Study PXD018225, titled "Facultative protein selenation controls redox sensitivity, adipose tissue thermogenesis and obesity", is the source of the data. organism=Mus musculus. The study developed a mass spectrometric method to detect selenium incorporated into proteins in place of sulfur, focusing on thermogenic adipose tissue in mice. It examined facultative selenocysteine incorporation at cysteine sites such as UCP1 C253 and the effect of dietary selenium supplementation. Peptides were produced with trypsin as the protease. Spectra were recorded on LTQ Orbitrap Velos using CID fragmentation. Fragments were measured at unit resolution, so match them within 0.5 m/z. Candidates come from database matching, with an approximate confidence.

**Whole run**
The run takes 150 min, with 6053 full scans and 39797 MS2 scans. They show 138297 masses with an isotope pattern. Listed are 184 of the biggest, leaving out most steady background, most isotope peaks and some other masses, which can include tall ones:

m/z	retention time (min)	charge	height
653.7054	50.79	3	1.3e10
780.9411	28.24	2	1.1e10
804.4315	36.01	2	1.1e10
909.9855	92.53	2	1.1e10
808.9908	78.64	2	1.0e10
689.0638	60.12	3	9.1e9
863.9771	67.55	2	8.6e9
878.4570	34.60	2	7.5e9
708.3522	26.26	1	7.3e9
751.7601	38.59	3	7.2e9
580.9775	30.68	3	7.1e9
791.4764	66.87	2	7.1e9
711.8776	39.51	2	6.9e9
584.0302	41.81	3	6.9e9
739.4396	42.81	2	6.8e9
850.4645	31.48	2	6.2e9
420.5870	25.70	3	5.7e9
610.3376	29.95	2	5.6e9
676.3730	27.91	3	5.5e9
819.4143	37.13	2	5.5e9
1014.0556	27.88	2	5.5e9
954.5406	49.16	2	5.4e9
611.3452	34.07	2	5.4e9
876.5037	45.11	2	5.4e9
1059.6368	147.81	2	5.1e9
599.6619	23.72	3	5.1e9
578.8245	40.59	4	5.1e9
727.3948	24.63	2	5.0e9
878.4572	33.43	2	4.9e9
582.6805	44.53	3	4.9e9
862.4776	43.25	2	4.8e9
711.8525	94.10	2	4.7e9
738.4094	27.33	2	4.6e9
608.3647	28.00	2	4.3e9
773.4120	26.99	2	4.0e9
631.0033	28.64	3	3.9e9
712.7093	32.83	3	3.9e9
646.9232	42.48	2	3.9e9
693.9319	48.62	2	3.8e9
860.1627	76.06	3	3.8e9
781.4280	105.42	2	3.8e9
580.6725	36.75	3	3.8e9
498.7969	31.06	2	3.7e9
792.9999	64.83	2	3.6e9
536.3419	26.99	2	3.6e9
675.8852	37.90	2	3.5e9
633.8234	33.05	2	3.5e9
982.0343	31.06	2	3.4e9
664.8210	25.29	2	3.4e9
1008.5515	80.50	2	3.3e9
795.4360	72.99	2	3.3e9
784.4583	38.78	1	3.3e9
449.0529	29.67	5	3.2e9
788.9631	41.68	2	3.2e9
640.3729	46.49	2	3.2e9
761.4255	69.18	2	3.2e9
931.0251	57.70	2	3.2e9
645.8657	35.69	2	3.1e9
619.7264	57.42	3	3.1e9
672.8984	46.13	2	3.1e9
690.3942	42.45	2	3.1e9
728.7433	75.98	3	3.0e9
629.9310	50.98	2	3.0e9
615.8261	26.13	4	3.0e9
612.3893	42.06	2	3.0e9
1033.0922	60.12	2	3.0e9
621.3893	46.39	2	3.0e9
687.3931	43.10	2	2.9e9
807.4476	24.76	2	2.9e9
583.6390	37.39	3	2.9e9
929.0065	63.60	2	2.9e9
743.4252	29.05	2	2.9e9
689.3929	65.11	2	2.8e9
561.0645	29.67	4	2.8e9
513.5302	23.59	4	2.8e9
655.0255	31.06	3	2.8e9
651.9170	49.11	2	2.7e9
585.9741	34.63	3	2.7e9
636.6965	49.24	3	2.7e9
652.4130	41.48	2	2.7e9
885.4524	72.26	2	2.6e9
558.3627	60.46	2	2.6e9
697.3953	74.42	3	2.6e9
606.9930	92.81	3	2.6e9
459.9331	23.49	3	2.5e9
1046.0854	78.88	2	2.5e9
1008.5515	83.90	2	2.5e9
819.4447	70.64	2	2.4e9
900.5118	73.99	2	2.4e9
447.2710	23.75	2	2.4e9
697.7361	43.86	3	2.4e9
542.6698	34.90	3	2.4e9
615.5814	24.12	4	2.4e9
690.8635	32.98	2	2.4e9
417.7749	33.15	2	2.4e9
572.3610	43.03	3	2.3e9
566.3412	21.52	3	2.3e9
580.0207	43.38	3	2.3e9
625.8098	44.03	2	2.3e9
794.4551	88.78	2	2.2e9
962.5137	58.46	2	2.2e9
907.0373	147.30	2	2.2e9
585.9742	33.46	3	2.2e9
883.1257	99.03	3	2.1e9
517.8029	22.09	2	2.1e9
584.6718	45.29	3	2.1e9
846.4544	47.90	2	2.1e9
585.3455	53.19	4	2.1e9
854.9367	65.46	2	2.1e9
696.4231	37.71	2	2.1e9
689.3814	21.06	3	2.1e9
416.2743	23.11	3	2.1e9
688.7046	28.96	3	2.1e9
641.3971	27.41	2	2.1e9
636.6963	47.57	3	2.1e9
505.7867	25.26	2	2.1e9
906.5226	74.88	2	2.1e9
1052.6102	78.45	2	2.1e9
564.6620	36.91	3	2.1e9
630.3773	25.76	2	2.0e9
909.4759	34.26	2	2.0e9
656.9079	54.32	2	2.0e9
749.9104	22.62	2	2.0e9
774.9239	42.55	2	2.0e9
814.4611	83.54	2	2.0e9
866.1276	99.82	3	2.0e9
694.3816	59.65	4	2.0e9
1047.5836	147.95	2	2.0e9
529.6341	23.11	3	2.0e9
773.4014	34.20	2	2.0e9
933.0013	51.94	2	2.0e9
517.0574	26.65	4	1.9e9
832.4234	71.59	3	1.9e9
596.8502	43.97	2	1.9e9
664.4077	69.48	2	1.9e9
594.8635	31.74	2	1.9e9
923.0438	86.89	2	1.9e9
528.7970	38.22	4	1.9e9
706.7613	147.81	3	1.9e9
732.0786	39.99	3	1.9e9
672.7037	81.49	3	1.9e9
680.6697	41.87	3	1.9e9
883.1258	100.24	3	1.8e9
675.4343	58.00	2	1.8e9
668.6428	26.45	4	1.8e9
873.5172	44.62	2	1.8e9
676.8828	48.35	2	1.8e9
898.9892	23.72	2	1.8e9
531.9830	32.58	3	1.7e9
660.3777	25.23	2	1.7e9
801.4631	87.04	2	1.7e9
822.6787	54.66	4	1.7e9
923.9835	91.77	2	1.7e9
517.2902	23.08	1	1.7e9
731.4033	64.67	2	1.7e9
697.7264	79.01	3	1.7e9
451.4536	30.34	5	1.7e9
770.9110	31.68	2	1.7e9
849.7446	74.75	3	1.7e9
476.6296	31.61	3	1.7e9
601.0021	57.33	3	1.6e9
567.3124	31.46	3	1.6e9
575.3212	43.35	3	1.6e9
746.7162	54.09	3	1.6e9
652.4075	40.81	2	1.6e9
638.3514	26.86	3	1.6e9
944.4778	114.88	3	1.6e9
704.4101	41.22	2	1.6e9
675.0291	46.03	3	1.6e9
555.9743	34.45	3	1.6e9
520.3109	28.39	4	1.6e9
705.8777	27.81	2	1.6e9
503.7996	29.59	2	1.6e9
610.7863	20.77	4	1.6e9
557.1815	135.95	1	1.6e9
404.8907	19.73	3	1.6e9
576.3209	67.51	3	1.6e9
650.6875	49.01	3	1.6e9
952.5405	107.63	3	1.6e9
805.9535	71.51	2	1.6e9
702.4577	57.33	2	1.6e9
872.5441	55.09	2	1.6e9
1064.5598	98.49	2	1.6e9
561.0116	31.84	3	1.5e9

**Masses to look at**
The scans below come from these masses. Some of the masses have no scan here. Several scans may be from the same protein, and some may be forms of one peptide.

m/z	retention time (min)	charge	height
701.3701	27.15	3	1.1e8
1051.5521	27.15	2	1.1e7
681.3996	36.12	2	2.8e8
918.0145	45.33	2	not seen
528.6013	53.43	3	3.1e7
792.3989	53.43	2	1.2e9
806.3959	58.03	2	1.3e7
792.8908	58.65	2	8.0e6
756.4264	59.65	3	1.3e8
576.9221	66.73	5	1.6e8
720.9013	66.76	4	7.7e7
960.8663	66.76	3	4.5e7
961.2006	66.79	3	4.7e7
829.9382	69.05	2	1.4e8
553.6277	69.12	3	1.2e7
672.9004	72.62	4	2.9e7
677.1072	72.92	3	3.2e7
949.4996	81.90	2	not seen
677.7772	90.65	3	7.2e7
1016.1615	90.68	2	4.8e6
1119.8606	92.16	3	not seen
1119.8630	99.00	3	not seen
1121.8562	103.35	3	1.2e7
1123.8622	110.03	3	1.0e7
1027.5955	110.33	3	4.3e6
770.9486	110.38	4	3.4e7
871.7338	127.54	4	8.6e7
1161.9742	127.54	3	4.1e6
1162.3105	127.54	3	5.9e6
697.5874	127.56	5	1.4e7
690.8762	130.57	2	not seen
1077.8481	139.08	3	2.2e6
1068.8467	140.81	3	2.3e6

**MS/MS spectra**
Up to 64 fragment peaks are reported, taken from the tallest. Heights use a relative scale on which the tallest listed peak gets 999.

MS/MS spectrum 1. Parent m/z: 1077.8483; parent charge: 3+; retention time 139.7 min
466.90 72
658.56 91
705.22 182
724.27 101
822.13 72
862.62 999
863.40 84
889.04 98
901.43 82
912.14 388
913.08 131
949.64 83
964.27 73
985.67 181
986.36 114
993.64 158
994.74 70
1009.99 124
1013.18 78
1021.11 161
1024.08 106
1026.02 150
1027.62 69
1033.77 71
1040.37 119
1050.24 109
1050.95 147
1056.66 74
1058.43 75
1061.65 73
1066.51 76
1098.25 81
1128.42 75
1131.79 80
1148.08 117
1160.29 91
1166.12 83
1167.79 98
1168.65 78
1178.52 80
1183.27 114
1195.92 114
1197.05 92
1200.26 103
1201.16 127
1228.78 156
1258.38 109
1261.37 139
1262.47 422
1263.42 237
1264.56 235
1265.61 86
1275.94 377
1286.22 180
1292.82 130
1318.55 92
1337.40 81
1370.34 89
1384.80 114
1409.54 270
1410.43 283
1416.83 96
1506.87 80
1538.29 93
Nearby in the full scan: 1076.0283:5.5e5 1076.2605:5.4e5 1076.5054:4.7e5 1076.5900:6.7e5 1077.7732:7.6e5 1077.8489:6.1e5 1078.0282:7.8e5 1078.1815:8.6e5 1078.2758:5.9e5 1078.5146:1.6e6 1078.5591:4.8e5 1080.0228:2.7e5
Assigned peaks:
y10 1262.47
y11 1409.54
b13++ 862.62
b14++ 912.14
b15++ 985.67
b17++ 1148.08
y10 13C 1263.42
y11 13C 1410.43
Putative IDs:
* [+229.1629]-VGVDPDQETYINYVFPC[+125.0477]FDSAQS[+27.9949]VR [long shot]
* [+229.1629]-VGVDPDQETYINYVFPC[+125.0477]FDS[+27.9949]AQSVR [long shot]
Positional isomers that this scan does not fully resolve.
From: Leucine-rich PPR motif-containing protein, mitochondrial (Lrpprc, Q6PB66), if the peptide is right

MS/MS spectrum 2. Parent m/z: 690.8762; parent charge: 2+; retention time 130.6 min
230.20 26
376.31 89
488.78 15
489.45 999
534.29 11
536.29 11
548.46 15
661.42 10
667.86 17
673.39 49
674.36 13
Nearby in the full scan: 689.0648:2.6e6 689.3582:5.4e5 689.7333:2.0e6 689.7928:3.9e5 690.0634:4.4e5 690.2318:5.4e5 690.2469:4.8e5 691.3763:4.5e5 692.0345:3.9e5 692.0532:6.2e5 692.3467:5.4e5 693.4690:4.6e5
Assigned peaks: no ion series assigned
Putative IDs: unknown

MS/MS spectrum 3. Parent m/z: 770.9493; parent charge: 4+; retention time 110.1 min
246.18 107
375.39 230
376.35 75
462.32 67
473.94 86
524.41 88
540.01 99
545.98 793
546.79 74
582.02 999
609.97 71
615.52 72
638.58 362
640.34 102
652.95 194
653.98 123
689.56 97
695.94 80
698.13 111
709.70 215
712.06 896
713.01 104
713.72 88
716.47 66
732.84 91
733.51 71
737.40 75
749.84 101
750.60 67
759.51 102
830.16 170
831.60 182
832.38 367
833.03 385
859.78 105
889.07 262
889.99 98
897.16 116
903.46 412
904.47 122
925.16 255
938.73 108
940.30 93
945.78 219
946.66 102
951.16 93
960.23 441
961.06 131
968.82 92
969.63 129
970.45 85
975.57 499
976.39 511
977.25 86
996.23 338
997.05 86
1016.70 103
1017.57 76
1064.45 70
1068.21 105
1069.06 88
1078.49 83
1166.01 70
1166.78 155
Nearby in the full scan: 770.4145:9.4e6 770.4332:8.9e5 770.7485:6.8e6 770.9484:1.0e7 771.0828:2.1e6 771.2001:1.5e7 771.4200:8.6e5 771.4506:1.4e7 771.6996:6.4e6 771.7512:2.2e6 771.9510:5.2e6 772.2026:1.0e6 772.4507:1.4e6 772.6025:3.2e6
Assigned peaks:
y2 246.18
y3 375.39
y8++ 545.98
y10++ 652.95
y11++ 709.70
y13++ 830.16
y14++ 903.46
y15++ 960.23
y19++ 1166.01
b5++ 524.41
b6++ 582.02
b7++ 638.58
b8++ 712.06
b10++ 832.38
b11++ 889.07
b12++ 938.73
b13++ 996.23
b16+++ 831.60
y15-H2O++ 951.16
b2-NH3 733.51
b4++ or y6++ 473.94
y17++ or b15++ 1068.21
y3 13C 376.35
Putative IDs:
* [+229.1629]-YK[+229.1629]PVTDLFLQLVDSGK[+229.1629]VDEAR [near certain]
From: Leucine-rich PPR motif-containing protein, mitochondrial (Lrpprc, Q6PB66)

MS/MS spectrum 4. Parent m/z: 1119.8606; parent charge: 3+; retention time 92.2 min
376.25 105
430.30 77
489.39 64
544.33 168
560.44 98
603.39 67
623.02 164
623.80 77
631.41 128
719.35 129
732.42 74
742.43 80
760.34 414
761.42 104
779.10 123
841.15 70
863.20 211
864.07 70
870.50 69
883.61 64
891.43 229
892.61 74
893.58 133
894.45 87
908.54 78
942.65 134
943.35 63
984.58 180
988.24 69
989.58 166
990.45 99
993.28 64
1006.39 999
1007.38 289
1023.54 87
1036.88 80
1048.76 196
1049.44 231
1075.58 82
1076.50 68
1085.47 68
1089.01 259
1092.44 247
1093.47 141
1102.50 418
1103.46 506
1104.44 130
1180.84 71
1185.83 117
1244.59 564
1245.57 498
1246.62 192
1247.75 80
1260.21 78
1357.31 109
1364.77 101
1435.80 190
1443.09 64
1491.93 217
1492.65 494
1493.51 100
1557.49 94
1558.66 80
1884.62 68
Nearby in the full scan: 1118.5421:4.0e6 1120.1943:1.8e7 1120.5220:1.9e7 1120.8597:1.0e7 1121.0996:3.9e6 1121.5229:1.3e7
Assigned peaks:
y1 376.25
y2 489.39
y3 560.44
y4 631.41
y8 989.58
y11 1244.59
y11++ 623.02
b4 719.35
b12++ 942.65
b13++ 993.28
b24++ 1491.93
b14-H2O++ 1048.76
y8 13C 990.45
y11 13C 1245.57
Putative IDs:
* [+229.1629]-MTEQPM[+15.9949]MC[+125.0477]AYC[+125.0477]VTEPSAGSDVAAIK[+229.1629] [toss-up]
* [+229.1629]-MTEQPMM[+15.9949]C[+125.0477]AYC[+125.0477]VTEPSAGSDVAAIK[+229.1629] [toss-up]
* [+229.1629]-M[+15.9949]TEQPMMC[+125.0477]AYC[+125.0477]VTEPSAGSDVAAIK[+229.1629] [long shot]
Positional isomers that this scan does not fully resolve.
From: Medium-chain specific acyl-CoA dehydrogenase, mitochondrial (Acadm, P45952)

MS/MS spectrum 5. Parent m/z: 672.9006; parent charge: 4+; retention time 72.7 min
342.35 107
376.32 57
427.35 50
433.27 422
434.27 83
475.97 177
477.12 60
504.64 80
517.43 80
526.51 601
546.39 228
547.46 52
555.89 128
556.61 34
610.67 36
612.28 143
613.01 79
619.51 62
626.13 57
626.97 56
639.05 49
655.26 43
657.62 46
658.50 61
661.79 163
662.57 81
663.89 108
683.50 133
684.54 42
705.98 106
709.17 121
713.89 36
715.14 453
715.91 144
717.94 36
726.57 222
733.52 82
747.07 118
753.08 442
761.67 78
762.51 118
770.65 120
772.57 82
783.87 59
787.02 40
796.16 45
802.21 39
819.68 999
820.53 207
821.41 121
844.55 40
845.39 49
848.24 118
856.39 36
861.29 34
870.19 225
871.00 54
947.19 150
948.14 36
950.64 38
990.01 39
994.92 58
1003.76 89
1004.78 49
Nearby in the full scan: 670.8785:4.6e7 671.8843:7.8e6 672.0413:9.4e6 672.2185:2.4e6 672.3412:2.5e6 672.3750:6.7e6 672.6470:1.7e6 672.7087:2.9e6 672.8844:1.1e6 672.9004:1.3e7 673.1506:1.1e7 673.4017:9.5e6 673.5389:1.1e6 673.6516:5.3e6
Assigned peaks:
y1 376.32
y2 433.27
y3 546.39
y4 683.50
y4++ 342.35
y7 950.64
y7++ 475.97
y8++ 526.51
y10++ 619.51
y12++ 733.52
b2 658.50
b6++ 555.89
b9++ 726.57
b11++ 819.68
b12++ 870.19
b14++ 947.19
b15++ 1003.76
b16+++ 715.14
b17+++ or b10-H2O++ 753.08
y2 13C 434.27
y3 13C 547.46
y4 13C 684.54
Putative IDs:
* [+229.1629]-K[+229.1629]AFTGFIVEADTPGIHIGK[+229.1629] [near certain]
From: Medium-chain specific acyl-CoA dehydrogenase, mitochondrial (Acadm, P45952)

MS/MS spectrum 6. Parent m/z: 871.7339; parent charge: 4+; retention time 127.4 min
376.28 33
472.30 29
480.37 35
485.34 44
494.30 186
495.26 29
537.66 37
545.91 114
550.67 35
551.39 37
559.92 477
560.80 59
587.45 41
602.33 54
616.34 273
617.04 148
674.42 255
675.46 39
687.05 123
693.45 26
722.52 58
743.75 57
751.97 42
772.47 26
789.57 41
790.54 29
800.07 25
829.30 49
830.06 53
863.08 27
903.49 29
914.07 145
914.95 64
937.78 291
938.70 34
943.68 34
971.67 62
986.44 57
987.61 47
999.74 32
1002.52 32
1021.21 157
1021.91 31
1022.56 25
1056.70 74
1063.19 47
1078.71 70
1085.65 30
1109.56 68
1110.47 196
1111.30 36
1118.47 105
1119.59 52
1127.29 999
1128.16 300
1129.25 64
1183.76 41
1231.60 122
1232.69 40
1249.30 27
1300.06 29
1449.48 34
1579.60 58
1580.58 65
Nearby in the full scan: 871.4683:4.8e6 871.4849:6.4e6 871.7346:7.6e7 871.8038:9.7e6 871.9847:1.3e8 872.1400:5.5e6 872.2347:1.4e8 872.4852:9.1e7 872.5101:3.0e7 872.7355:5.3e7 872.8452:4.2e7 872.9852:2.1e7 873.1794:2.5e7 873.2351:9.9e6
Assigned peaks:
y1 376.28
y4 674.42
y7 1002.52
y10++ 687.05
y12++ 800.07
y13++ 914.07
y14++ 971.67
y15++ 1021.21
y16++ 1078.71
y17++ 1127.29
y18++ 1183.76
y19++ 1249.30
b1 587.45
b5++ 494.30
b6 1118.47
b6++ 559.92
b7 1231.60
b7++ 616.34
b12++ 943.68
b14++ 1056.70
b20+++ 937.78
y4 13C 675.46
b6 13C 1119.59
b7 13C 1232.69
Putative IDs:
* [+229.1629]-K[+229.1629]PTTTMIPDVDC[+125.0477]LLWAIGRDPNSK[+229.1629] [near certain]
From: Glutathione reductase, mitochondrial (Gsr, P47791)

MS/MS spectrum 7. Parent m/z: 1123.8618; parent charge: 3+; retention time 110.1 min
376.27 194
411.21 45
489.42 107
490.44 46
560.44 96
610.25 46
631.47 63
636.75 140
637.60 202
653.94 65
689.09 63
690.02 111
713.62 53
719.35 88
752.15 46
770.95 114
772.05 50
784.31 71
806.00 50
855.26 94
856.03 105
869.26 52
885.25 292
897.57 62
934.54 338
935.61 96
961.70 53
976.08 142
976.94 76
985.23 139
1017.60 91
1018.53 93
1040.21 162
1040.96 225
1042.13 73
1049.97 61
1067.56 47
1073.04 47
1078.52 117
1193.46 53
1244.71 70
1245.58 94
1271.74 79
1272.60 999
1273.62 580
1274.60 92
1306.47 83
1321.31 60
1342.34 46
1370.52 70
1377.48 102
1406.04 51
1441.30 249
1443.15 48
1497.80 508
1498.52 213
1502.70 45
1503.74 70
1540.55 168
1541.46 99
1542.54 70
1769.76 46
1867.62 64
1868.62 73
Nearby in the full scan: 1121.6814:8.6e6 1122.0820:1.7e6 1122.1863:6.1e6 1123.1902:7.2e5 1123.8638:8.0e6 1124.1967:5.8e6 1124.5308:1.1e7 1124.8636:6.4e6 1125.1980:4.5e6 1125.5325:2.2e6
Assigned peaks:
y1 376.27
y2 489.42
y3 560.44
y4 631.47
y8 1017.60
y11 1272.60
y11++ 636.75
y13 1502.70
y13++ 752.15
b4 719.35
b7 1078.52
b8 1306.47
b9 1377.48
b10 1540.55
b10++ 770.95
b12 1867.62
b12++ 934.54
b13++ 985.23
b23++ 1441.30
b24++ 1497.80
b13-H2O++ 976.08
y2 13C 490.44
y11 13C 1273.62
b10 13C 1541.46
b12 13C 1868.62
Putative IDs:
* [+229.1629]-MTEQPMMC[+125.0477]AYC[+125.0477]VTEPSAGS[+27.9949]DVAAIK[+229.1629] [likely]
* [+229.1629]-MTEQPMMC[+125.0477]AYC[+125.0477]VTEPS[+27.9949]AGSDVAAIK[+229.1629] [long shot]
Positional isomers that this scan does not fully resolve.
From: Medium-chain specific acyl-CoA dehydrogenase, mitochondrial (Acadm, P45952)

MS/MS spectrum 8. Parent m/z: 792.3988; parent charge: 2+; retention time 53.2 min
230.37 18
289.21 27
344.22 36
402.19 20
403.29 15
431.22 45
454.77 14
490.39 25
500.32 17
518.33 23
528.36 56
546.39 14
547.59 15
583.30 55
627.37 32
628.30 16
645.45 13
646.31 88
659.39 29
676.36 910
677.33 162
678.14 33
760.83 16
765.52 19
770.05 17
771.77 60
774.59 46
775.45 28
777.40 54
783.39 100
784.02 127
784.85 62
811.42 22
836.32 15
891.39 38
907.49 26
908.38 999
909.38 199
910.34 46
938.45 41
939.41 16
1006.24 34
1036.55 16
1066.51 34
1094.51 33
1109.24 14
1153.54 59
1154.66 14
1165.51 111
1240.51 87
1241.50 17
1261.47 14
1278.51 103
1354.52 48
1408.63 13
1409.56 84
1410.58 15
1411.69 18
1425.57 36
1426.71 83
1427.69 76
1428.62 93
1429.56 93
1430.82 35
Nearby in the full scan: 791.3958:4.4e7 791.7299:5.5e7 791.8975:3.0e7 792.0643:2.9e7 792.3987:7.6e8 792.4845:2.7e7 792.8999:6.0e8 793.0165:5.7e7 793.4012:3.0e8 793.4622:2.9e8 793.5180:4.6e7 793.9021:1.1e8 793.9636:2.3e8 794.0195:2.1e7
Assigned peaks:
y5 676.36
y7 938.45
y9 1153.54
y10 1240.51
b1 344.22
b2 431.22
b3 518.33
b4 646.31
b6 908.38
b7 1094.51
b8 1165.51
b9 1278.51
b10 1409.56
y2-NH3 289.21
y3-NH3 402.19
y5-NH3 659.39
b6-NH3 891.39
precursor-H2O++ 783.39
y5 13C 677.33
b6 13C 909.38
y7 13C 939.41
y9 13C 1154.66
y10 13C 1241.50
b10 13C 1410.58
Putative IDs:
* [+229.1629]-NSSQFDWALMR [near certain]
From: Leucine-rich PPR motif-containing protein, mitochondrial (Lrpprc, Q6PB66)

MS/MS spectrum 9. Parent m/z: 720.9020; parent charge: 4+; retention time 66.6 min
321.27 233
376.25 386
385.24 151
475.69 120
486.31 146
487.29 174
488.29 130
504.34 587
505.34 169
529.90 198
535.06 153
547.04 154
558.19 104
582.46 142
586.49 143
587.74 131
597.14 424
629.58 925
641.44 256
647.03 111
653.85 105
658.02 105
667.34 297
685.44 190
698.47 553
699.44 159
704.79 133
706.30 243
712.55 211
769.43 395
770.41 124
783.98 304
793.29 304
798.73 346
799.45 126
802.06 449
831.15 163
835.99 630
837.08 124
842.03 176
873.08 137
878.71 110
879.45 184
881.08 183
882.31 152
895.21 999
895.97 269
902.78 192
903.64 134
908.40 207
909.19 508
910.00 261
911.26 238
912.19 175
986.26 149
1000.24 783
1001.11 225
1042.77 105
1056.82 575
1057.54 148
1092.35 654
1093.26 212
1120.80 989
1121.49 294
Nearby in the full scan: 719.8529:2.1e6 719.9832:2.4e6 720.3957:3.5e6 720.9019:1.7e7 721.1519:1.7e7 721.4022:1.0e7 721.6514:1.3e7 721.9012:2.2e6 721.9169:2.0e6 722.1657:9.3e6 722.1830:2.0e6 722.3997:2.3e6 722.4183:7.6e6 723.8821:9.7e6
Assigned peaks:
y1 376.25
y2 504.34
y3 641.44
y3++ 321.27
y4 698.47
y5 769.43
y5++ 385.24
y8++ 547.04
y18+++ 798.73
b7++ 529.90
b9++ 647.03
b11++ 802.06
b12++ 895.21
b12+++ 597.14
b13+++ 629.58
b14++ 1000.24
b15++ 1056.82
b16++ 1092.35
b17++ 1120.80
b19+++ 835.99
y2-NH3 487.29
y2-H2O or b10+++ 486.31
y2 13C 505.34
y4 13C 699.44
y5 13C 770.41
Putative IDs:
* [+229.1629]-EEGFPIRPHYFWPLLAGHQK[+229.1629] [near certain]
From: Leucine-rich PPR motif-containing protein, mitochondrial (Lrpprc, Q6PB66)

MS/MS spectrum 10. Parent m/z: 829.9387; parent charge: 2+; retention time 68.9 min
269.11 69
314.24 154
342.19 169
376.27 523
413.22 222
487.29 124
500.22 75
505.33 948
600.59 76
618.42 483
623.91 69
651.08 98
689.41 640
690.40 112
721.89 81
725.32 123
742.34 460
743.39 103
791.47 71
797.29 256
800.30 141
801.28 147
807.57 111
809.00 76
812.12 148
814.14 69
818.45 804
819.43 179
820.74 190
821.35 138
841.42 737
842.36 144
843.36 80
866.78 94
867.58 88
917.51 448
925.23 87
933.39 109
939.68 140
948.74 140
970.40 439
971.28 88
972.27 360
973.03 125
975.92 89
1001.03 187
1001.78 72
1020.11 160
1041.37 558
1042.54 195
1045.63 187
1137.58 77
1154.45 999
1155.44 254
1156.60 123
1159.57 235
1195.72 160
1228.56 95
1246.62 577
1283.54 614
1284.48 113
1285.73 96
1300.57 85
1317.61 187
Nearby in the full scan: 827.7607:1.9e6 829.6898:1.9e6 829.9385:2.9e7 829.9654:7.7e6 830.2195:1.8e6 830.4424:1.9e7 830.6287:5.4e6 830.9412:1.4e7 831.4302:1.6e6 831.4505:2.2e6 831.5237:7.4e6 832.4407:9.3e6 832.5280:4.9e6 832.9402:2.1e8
Assigned peaks:
y1 376.27
y2 505.33
y3 618.42
y4 689.41
y5 818.45
y6 917.51
y7 1045.63
y8 1159.57
y9 1246.62
y9++ 623.91
y10 1317.61
b2 342.19
b3 413.22
b4 500.22
b6 742.34
b7 841.42
b8 970.40
b9 1041.37
b10 1154.45
b11 1283.54
y2-H2O 487.29
b6-NH3 725.32
b10-NH3 1137.58
a2 314.24
precursor-H2O++ 820.74
y4 13C 690.40
b6 13C 743.39
y5 13C 819.43
b7 13C 842.36
b8 13C 971.28
b9 13C 1042.54
b10 13C 1155.44
b11 13C 1284.48
Putative IDs:
* C[+125.0477]IASNQVEALEK[+229.1629] [near certain]
From: Leucine-rich PPR motif-containing protein, mitochondrial (Lrpprc, Q6PB66)

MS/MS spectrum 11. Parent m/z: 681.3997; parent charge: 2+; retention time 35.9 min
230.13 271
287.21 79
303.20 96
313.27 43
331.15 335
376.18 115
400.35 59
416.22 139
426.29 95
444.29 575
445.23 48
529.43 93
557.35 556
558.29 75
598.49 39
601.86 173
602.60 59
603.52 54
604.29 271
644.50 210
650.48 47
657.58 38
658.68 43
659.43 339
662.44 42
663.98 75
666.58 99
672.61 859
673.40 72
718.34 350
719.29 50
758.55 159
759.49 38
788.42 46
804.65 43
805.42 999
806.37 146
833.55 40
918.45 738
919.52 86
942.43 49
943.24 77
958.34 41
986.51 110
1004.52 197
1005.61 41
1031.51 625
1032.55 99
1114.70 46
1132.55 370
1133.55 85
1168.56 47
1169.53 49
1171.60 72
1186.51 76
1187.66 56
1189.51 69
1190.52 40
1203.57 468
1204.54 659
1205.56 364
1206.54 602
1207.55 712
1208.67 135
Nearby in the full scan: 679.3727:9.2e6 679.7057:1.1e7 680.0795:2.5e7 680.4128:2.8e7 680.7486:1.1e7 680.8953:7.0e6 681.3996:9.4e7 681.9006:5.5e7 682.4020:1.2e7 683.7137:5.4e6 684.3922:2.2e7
Assigned peaks:
y1 376.18
y2 604.29
y3 718.34
y4 805.42
y5 918.45
y6 1031.51
b1 331.15
b2 444.29
b3 557.35
b4 644.50
b5 758.55
b6 986.51
y4-NH3 788.42
b2-H2O 426.29
a1 303.20
a2 416.22
a3 529.43
precursor-H2O++ 672.61
b2 13C 445.23
b3 13C 558.29
y3 13C 719.29
b5 13C 759.49
y4 13C 806.37
y5 13C 919.52
y6 13C 1032.55
Putative IDs:
* [+229.1629]-TLLSNC[+125.0477]K[+229.1629] [near certain]
From: Leucine-rich PPR motif-containing protein, mitochondrial (Lrpprc, Q6PB66)

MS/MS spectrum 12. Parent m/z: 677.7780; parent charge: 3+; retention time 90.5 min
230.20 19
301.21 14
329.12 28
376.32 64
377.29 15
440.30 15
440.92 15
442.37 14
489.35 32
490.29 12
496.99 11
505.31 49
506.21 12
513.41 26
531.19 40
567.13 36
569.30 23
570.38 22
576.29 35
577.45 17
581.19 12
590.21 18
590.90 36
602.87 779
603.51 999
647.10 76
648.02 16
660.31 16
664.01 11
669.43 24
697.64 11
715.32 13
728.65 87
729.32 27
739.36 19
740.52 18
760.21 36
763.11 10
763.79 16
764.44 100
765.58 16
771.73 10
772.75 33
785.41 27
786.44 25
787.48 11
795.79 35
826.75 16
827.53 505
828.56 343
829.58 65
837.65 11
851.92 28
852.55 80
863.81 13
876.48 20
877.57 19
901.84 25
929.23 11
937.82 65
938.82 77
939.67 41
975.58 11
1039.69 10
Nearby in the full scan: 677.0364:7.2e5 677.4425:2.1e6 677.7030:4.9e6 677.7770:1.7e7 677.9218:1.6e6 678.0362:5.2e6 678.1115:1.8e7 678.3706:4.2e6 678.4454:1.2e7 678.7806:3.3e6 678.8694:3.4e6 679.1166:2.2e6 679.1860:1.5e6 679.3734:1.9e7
Assigned peaks:
y1 376.32
y2 489.35
y5 827.53
y11++ 760.21
y12++ 795.79
b1 329.12
b3 513.41
b9++ 602.87
y1 13C 377.29
y2 13C 490.29
Putative IDs:
* [+229.1629]-VIAPLRLPDPQILK[+229.1629] [near certain]
From: Progranulin (Grn, P28798)

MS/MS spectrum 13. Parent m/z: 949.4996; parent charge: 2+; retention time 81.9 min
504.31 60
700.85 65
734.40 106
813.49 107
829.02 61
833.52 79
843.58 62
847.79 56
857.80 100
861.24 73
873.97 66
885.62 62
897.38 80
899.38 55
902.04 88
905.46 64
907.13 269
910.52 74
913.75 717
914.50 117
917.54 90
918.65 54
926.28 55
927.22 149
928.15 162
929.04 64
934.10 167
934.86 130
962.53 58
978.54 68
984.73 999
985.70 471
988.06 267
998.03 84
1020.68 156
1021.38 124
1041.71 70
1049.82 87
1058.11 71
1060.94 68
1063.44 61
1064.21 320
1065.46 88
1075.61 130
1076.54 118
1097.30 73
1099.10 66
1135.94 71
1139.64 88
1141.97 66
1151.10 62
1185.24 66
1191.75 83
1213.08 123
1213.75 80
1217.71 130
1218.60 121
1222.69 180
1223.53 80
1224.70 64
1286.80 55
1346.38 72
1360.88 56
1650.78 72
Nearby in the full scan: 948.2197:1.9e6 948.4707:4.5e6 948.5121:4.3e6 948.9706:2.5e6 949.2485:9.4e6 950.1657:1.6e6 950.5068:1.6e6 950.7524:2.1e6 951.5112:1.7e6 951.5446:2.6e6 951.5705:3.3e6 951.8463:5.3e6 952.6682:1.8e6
Assigned peaks: no ion series assigned
Putative IDs: unidentified

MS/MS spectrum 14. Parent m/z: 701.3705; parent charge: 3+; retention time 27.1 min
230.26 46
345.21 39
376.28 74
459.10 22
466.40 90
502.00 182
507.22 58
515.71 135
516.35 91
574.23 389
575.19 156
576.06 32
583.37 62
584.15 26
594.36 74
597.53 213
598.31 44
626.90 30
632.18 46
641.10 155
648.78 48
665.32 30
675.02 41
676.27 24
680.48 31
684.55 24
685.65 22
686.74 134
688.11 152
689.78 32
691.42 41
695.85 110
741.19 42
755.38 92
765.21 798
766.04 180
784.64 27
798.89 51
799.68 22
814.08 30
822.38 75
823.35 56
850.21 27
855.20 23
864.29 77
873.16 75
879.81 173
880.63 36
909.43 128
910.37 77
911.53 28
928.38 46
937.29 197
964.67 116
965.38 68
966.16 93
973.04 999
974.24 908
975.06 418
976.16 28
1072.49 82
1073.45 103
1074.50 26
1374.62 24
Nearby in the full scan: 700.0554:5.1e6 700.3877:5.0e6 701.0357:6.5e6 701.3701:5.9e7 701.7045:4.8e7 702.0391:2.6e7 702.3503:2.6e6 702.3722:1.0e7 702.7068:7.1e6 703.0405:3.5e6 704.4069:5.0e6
Assigned peaks:
y1 376.28
y2 507.22
y3 594.36
y5 909.43
y6 1072.49
y8++ 765.21
y10++ 879.81
b1 345.21
b2 459.10
b3 574.23
b4++ 466.40
b5++ 515.71
b6++ 597.53
b7++ 641.10
b8++ 755.38
b3 13C 575.19
y5 13C 910.37
Putative IDs:
* [+229.1629]-DNDK[+229.1629]VYSC[+125.0477]SMK[+229.1629] [near certain]
From: Leucine-rich PPR motif-containing protein, mitochondrial (Lrpprc, Q6PB66)

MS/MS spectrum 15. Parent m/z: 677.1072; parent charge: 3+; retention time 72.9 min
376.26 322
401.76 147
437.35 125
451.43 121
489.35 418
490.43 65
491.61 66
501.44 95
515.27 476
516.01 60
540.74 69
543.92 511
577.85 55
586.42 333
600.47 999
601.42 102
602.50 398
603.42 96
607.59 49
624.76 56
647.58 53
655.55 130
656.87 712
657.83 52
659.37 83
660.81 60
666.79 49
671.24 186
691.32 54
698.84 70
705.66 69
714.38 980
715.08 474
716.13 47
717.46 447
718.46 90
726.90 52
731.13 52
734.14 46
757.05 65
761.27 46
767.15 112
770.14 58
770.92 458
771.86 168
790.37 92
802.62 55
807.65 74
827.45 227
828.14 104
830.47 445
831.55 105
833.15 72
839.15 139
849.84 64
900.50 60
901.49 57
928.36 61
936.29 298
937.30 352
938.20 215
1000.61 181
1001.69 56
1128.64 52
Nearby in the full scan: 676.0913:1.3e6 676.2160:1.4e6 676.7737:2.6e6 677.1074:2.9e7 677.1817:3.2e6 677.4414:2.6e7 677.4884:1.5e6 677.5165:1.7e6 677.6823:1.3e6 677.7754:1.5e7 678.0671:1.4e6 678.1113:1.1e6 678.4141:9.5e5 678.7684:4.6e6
Assigned peaks:
y1 376.26
y2 489.35
y3 602.50
y4 717.46
y5 830.47
y7 1000.61
y8 1128.64
b3 802.62
b3++ 401.76
b4++ 451.43
b5++ 515.27
b6++ 543.92
b7++ 600.47
b8++ 656.87
b9++ 714.38
b10++ 770.92
b11++ 827.45
y2 13C 490.43
y3 13C 603.42
y4 13C 718.46
y5 13C 831.55
Putative IDs:
* [+229.1629]-TK[+229.1629]NVQGIIDILK[+229.1629] [near certain]
From: Leucine-rich PPR motif-containing protein, mitochondrial (Lrpprc, Q6PB66)

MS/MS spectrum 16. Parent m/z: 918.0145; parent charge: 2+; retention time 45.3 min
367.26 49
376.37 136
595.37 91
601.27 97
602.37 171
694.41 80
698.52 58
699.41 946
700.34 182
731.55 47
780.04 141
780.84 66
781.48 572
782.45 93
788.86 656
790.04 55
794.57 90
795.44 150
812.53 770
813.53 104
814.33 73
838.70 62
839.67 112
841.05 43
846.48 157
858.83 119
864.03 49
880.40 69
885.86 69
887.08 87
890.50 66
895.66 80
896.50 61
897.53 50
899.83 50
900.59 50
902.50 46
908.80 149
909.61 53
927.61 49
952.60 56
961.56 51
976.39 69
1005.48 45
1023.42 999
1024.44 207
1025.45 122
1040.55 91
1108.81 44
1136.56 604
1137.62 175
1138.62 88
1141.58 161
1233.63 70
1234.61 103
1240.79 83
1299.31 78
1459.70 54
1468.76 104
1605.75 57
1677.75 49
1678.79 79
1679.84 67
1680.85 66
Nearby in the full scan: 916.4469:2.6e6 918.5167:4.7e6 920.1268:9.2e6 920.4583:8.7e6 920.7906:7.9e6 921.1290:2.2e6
Assigned peaks:
y1 376.37
y3 602.37
y4 699.41
y5 812.53
y6 927.61
y7 1040.55
y8 1141.58
y9 1240.79
y10 1468.76
b1 367.26
b2 595.37
b3 694.41
b4 795.44
b6 1023.42
b7 1136.56
b8 1233.63
b10 1459.70
y5-H2O 794.57
b5-H2O 890.50
b6-H2O 1005.48
a5 880.40
precursor-H2O++ 908.80
y4 13C 700.34
y5 13C 813.53
b6 13C 1024.44
b7 13C 1137.62
Putative IDs:
* [+229.1629]-HC[+125.0477]VTLDLPPEK[+229.1629] [near certain]
From: Leucine-rich PPR motif-containing protein, mitochondrial (Lrpprc, Q6PB66)

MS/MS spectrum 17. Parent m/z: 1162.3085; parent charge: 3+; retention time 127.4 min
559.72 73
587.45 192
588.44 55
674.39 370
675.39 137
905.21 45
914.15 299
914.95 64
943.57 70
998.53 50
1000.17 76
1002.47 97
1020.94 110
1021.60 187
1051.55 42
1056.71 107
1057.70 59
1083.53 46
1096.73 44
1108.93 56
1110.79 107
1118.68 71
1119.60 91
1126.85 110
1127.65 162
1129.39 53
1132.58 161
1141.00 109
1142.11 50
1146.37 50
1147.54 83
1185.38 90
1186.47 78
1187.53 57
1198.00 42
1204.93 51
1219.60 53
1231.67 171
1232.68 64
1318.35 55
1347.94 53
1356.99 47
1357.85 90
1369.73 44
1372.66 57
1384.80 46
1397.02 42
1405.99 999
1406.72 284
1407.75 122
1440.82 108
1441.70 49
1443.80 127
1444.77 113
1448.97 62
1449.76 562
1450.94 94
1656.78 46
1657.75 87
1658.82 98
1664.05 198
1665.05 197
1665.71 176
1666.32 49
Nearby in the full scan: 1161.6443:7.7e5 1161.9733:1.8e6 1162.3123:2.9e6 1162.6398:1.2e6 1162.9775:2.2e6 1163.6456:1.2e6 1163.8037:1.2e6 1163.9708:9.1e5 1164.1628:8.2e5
Assigned peaks:
y4 674.39
y7 1002.47
y10 1372.66
y13++ 914.15
y15++ 1020.94
b1 587.45
b6 1118.68
b6++ 559.72
b7 1231.67
b9 1443.80
b11 1657.75
b12++ 943.57
b13++ 1000.17
b14++ 1056.71
b16++ 1185.38
b20++ 1405.99
b1 13C 588.44
y4 13C 675.39
b9 13C 1444.77
b11 13C 1658.82
Putative IDs:
* [+229.1629]-K[+229.1629]PTTTMIPDVDC[+125.0477]LLWAIGRDPNSK[+229.1629] via the M+1 peak [near certain]
From: Glutathione reductase, mitochondrial (Gsr, P47791)

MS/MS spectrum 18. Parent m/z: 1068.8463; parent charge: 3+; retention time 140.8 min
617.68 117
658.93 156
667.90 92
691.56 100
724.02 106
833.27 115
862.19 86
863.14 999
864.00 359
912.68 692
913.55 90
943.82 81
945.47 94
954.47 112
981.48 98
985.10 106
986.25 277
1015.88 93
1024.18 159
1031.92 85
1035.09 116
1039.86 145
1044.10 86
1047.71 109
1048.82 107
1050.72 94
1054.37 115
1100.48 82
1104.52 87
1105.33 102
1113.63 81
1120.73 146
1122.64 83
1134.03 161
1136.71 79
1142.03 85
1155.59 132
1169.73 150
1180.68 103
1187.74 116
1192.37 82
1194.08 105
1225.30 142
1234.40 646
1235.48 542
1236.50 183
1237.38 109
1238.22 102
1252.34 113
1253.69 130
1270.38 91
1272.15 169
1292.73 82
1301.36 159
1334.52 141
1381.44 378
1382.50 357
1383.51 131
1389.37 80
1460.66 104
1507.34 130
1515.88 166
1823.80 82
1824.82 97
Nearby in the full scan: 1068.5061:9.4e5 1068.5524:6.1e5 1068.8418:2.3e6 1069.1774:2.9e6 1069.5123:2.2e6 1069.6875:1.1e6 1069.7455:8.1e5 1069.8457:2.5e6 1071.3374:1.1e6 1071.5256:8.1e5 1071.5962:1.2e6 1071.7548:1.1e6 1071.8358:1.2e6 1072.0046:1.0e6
Assigned peaks:
y10 1234.40
y10++ 617.68
y11 1381.44
b10 1334.52
b13++ 863.14
b14 1823.80
b14++ 912.68
b15++ 986.25
b24++ 1515.88
y10 13C 1235.48
y11 13C 1382.50
b14 13C 1824.82
Putative IDs:
* [+229.1629]-VGVDPDQ[+0.9840]ETYINYVFPC[+125.0477]FDSAQSVR [toss-up]
* [+229.1629]-VGVDPDQETYIN[+0.9840]YVFPC[+125.0477]FDSAQSVR [long shot]
Positional isomers that this scan does not fully resolve.
From: Leucine-rich PPR motif-containing protein, mitochondrial (Lrpprc, Q6PB66), if the peptide is right

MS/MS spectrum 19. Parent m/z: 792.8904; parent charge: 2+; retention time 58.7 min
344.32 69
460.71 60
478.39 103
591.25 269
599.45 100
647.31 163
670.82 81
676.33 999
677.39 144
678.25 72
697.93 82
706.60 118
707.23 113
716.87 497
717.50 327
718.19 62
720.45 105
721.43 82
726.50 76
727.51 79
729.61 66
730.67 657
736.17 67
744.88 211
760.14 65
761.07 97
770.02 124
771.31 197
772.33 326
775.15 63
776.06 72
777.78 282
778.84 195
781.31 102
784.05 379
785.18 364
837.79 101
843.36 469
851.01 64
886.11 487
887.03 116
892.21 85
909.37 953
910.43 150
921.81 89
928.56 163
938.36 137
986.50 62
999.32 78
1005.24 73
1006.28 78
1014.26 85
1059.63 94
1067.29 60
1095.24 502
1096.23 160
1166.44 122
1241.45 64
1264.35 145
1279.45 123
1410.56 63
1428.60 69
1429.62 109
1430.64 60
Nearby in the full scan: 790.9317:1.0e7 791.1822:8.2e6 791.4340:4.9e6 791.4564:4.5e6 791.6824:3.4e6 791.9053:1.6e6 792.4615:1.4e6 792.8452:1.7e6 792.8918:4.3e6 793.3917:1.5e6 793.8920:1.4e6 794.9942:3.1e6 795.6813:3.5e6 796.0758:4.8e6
Against scan 8, the neutral mass is about 0.98 Da heavier. The peaks in common include that scan's b1, y5 and y7.
Assigned peaks:
y5 676.33
y7 938.36
y10 1241.45
b1 344.32
b4 647.31
b6 909.37
b8 1166.44
b9 1279.45
b10 1410.56
y7-H2O++ 460.71
precursor-H2O++ 784.05
y5 13C 677.39
b6 13C 910.43
Putative IDs:
* [+229.1629]-NSSQ[+0.9840]FDWALMR [near certain]
From: Leucine-rich PPR motif-containing protein, mitochondrial (Lrpprc, Q6PB66)

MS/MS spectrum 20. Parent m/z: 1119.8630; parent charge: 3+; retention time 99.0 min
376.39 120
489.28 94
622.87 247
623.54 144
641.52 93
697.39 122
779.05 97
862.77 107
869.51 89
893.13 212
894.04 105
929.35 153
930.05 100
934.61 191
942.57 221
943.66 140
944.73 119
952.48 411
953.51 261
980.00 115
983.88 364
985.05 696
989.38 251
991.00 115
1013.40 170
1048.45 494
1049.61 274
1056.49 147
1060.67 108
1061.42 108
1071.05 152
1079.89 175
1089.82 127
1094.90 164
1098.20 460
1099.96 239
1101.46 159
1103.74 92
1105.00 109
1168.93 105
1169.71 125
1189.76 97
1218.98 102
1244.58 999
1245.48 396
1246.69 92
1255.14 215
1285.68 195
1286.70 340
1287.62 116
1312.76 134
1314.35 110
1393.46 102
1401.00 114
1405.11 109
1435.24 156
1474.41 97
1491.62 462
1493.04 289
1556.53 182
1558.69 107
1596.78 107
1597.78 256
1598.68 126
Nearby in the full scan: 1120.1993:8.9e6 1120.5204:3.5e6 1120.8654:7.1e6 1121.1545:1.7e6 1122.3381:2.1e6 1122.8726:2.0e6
Assigned peaks:
y1 376.39
y2 489.28
y8 989.38
y9 1060.67
y11 1244.58
y11++ 622.87
b9 1393.46
b10 1556.53
b12++ 942.57
b20++ 1314.35
b23++ 1435.24
b24++ 1491.62
b6-H2O 929.35
b13-H2O++ 983.88
b14-H2O++ 1048.45
y11 13C 1245.48
Putative IDs:
* [+229.1629]-MTEQPMM[+15.9949]C[+125.0477]AYC[+125.0477]VTEPSAGSDVAAIK[+229.1629] [toss-up]
* [+229.1629]-MTEQPM[+15.9949]MC[+125.0477]AYC[+125.0477]VTEPSAGSDVAAIK[+229.1629] [toss-up]
* [+229.1629]-M[+15.9949]TEQPMMC[+125.0477]AYC[+125.0477]VTEPSAGSDVAAIK[+229.1629] [long shot]
Positional isomers that this scan does not fully resolve.
From: Medium-chain specific acyl-CoA dehydrogenase, mitochondrial (Acadm, P45952)

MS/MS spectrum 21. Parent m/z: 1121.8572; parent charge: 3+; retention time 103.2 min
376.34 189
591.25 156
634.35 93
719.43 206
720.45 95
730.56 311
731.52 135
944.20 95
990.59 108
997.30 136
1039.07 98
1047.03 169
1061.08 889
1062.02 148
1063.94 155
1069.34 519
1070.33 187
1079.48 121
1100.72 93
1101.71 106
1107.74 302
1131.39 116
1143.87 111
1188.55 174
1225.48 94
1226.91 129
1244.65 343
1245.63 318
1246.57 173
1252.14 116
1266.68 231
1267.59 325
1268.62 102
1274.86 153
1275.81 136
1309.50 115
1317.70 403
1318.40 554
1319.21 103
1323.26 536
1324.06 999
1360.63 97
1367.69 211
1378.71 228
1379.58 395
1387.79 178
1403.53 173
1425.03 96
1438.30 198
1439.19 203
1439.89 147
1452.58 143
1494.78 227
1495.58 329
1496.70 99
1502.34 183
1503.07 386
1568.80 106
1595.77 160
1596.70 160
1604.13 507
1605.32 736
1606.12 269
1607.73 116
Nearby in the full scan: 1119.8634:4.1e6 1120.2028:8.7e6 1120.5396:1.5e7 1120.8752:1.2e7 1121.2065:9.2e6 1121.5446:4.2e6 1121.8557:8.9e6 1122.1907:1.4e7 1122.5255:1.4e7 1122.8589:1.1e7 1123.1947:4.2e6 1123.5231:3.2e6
Assigned peaks:
y1 376.34
y5 730.56
y11 1244.65
y14 1595.77
y18++ 1143.87
y20++ 1274.86
y21++ 1323.26
y24++ 1502.34
b3 591.25
b4 719.43
b20++ 1317.70
b23++ 1438.30
b24++ 1494.78
b9-NH3 1360.63
b4 13C 720.45
y5 13C 731.52
y11 13C 1245.63
y14 13C 1596.70
Putative IDs:
* [+229.1629]-MTEQPMMC[+125.0477]AYC[+125.0477]VTEPSAGSDVAAIK[+229.1629] with a sodium ion in place of a proton (+21.982 Da) (unlocalised) [toss-up]
From: Medium-chain specific acyl-CoA dehydrogenase, mitochondrial (Acadm, P45952), if the peptide is right

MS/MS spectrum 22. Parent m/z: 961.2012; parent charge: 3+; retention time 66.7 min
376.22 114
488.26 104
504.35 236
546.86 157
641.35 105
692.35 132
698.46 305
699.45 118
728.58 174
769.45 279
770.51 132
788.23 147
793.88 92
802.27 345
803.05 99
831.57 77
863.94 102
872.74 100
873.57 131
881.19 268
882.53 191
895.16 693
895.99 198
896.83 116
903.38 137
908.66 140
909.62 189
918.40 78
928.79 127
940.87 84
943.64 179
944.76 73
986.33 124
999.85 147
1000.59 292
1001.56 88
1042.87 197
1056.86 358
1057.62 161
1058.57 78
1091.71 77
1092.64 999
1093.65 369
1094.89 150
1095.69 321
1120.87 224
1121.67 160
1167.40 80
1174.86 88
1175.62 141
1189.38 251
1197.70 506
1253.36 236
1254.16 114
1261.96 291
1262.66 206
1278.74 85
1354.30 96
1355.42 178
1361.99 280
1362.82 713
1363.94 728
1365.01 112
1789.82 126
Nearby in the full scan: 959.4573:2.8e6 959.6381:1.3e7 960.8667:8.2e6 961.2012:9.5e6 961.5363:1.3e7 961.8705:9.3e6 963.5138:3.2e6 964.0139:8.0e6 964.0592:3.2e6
Assigned peaks:
y1 376.22
y2 504.35
y3 641.35
y4 698.46
y5 769.45
y6 882.53
y8 1092.64
y8++ 546.86
y9 1278.74
y12++ 863.94
y19++ 1261.96
b2 488.26
b4 692.35
b7 1058.57
b11++ 802.27
b12++ 895.16
b13++ 943.64
b15++ 1056.86
b17++ 1120.87
b18++ 1189.38
b10++ or b16+++ 728.58
y4 13C 699.45
y5 13C 770.51
y8 13C 1093.65
Putative IDs:
* [+229.1629]-EEGFPIRPHYFWPLLAGHQK[+229.1629] via the M+1 peak [near certain]
From: Leucine-rich PPR motif-containing protein, mitochondrial (Lrpprc, Q6PB66)

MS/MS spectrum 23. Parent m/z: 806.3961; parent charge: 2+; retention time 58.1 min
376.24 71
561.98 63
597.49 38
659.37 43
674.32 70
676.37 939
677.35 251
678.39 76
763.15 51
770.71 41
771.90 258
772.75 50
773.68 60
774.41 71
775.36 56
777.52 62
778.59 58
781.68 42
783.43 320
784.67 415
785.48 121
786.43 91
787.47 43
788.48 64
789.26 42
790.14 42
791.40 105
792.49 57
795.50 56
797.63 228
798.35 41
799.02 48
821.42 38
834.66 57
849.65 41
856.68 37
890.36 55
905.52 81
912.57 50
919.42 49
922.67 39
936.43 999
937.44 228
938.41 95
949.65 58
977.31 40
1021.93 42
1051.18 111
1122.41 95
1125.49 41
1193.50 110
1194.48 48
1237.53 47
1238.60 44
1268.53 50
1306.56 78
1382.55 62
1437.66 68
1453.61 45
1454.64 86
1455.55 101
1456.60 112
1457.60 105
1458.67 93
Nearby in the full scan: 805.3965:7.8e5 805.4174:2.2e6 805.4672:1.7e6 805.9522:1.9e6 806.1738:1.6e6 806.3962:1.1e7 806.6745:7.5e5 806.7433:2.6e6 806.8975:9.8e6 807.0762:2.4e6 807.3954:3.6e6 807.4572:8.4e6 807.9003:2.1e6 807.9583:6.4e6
Assigned peaks:
y5 676.37
y6 791.40
y7 938.41
y10 1268.53
b4 674.32
b5 821.42
b6 936.43
b7 1122.41
b8 1193.50
b9 1306.56
b10 1437.66
y5-NH3 659.37
y6-NH3 774.41
b6-NH3 919.42
precursor-H2O++ 797.63
y5 13C 677.35
y6 13C 792.49
b6 13C 937.44
b8 13C 1194.48
Putative IDs:
* [+229.1629]-NSS[+27.9949]QFDWALMR [toss-up]
* [+229.1629]-NS[+27.9949]SQFDWALMR [toss-up]
Positional isomers that this scan does not fully resolve.
From: Leucine-rich PPR motif-containing protein, mitochondrial (Lrpprc, Q6PB66)

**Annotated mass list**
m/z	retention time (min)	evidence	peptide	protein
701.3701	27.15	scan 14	[+229.1629]-DNDK[+229.1629]VYSC[+125.0477]SMK[+229.1629]	Lrpprc
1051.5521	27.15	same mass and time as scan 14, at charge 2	[+229.1629]-DNDK[+229.1629]VYSC[+125.0477]SMK[+229.1629]	Lrpprc
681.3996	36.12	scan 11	[+229.1629]-TLLSNC[+125.0477]K[+229.1629]	Lrpprc
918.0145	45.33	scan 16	[+229.1629]-HC[+125.0477]VTLDLPPEK[+229.1629]	Lrpprc
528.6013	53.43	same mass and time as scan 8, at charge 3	[+229.1629]-NSSQFDWALMR	Lrpprc
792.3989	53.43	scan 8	[+229.1629]-NSSQFDWALMR	Lrpprc
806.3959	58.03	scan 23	[+229.1629]-NSS[+27.9949]QFDWALMR (site uncertain)	Lrpprc
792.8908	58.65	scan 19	[+229.1629]-NSSQ[+0.9840]FDWALMR	Lrpprc
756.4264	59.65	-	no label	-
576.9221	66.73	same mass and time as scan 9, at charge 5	[+229.1629]-EEGFPIRPHYFWPLLAGHQK[+229.1629]	Lrpprc
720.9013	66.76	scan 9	[+229.1629]-EEGFPIRPHYFWPLLAGHQK[+229.1629]	Lrpprc
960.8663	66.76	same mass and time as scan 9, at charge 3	[+229.1629]-EEGFPIRPHYFWPLLAGHQK[+229.1629]	Lrpprc
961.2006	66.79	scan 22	[+229.1629]-EEGFPIRPHYFWPLLAGHQK[+229.1629] via the M+1 peak	Lrpprc
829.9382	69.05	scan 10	C[+125.0477]IASNQVEALEK[+229.1629]	Lrpprc
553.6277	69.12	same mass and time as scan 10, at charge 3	C[+125.0477]IASNQVEALEK[+229.1629]	Lrpprc
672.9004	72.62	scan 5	[+229.1629]-K[+229.1629]AFTGFIVEADTPGIHIGK[+229.1629]	Acadm
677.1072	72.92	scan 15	[+229.1629]-TK[+229.1629]NVQGIIDILK[+229.1629]	Lrpprc
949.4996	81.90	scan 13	no label	-
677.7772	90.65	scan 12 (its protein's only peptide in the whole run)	[+229.1629]-VIAPLRLPDPQILK[+229.1629]	Grn (rests on one peptide)
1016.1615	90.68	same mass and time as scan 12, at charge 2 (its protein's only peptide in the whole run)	[+229.1629]-VIAPLRLPDPQILK[+229.1629]	Grn (rests on one peptide)
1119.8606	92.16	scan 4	[+229.1629]-MTEQPM[+15.9949]MC[+125.0477]AYC[+125.0477]VTEPSAGSDVAAIK[+229.1629] (site uncertain)	Acadm
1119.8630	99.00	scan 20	[+229.1629]-MTEQPMM[+15.9949]C[+125.0477]AYC[+125.0477]VTEPSAGSDVAAIK[+229.1629] (site uncertain)	Acadm
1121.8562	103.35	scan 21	[+229.1629]-MTEQPMMC[+125.0477]AYC[+125.0477]VTEPSAGSDVAAIK[+229.1629] plus a sodium ion in place of a proton (+21.982 Da), site not determined (only a guess)	Acadm, if the peptide is right
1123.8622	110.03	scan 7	[+229.1629]-MTEQPMMC[+125.0477]AYC[+125.0477]VTEPSAGS[+27.9949]DVAAIK[+229.1629] (site uncertain)	Acadm
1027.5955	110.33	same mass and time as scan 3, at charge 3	[+229.1629]-YK[+229.1629]PVTDLFLQLVDSGK[+229.1629]VDEAR	Lrpprc
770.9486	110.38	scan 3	[+229.1629]-YK[+229.1629]PVTDLFLQLVDSGK[+229.1629]VDEAR	Lrpprc
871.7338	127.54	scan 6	[+229.1629]-K[+229.1629]PTTTMIPDVDC[+125.0477]LLWAIGRDPNSK[+229.1629]	Gsr
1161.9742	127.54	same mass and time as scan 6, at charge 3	[+229.1629]-K[+229.1629]PTTTMIPDVDC[+125.0477]LLWAIGRDPNSK[+229.1629]	Gsr
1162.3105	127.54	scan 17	[+229.1629]-K[+229.1629]PTTTMIPDVDC[+125.0477]LLWAIGRDPNSK[+229.1629] via the M+1 peak	Gsr
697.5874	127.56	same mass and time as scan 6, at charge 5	[+229.1629]-K[+229.1629]PTTTMIPDVDC[+125.0477]LLWAIGRDPNSK[+229.1629]	Gsr
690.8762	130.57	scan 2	no label	-
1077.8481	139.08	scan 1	[+229.1629]-VGVDPDQETYINYVFPC[+125.0477]FDSAQS[+27.9949]VR (only a guess)	Lrpprc, if the peptide is right
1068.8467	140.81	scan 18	[+229.1629]-VGVDPDQ[+0.9840]ETYINYVFPC[+125.0477]FDSAQSVR (only a guess)	Lrpprc, if the peptide is right

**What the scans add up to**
- Scans 3, 8, 9, 10, 11, 14, 15, 16, 19, 22 and 23: 8 peptides of Leucine-rich PPR motif-containing protein, mitochondrial (Lrpprc, Q6PB66). These scans cover residues 78-88, 378-388, 431-462, 929-940, 1037-1043, 1249-1269 and 1314-1324 of its 1392 residues. Scans 1 and 18 may belong here too.
- Scans 4, 5, 7 and 20: 2 peptides of Medium-chain specific acyl-CoA dehydrogenase, mitochondrial (Acadm, P45952). These scans cover residues 149-173 and 217-235 of its 421 residues. Scan 21 may belong here too.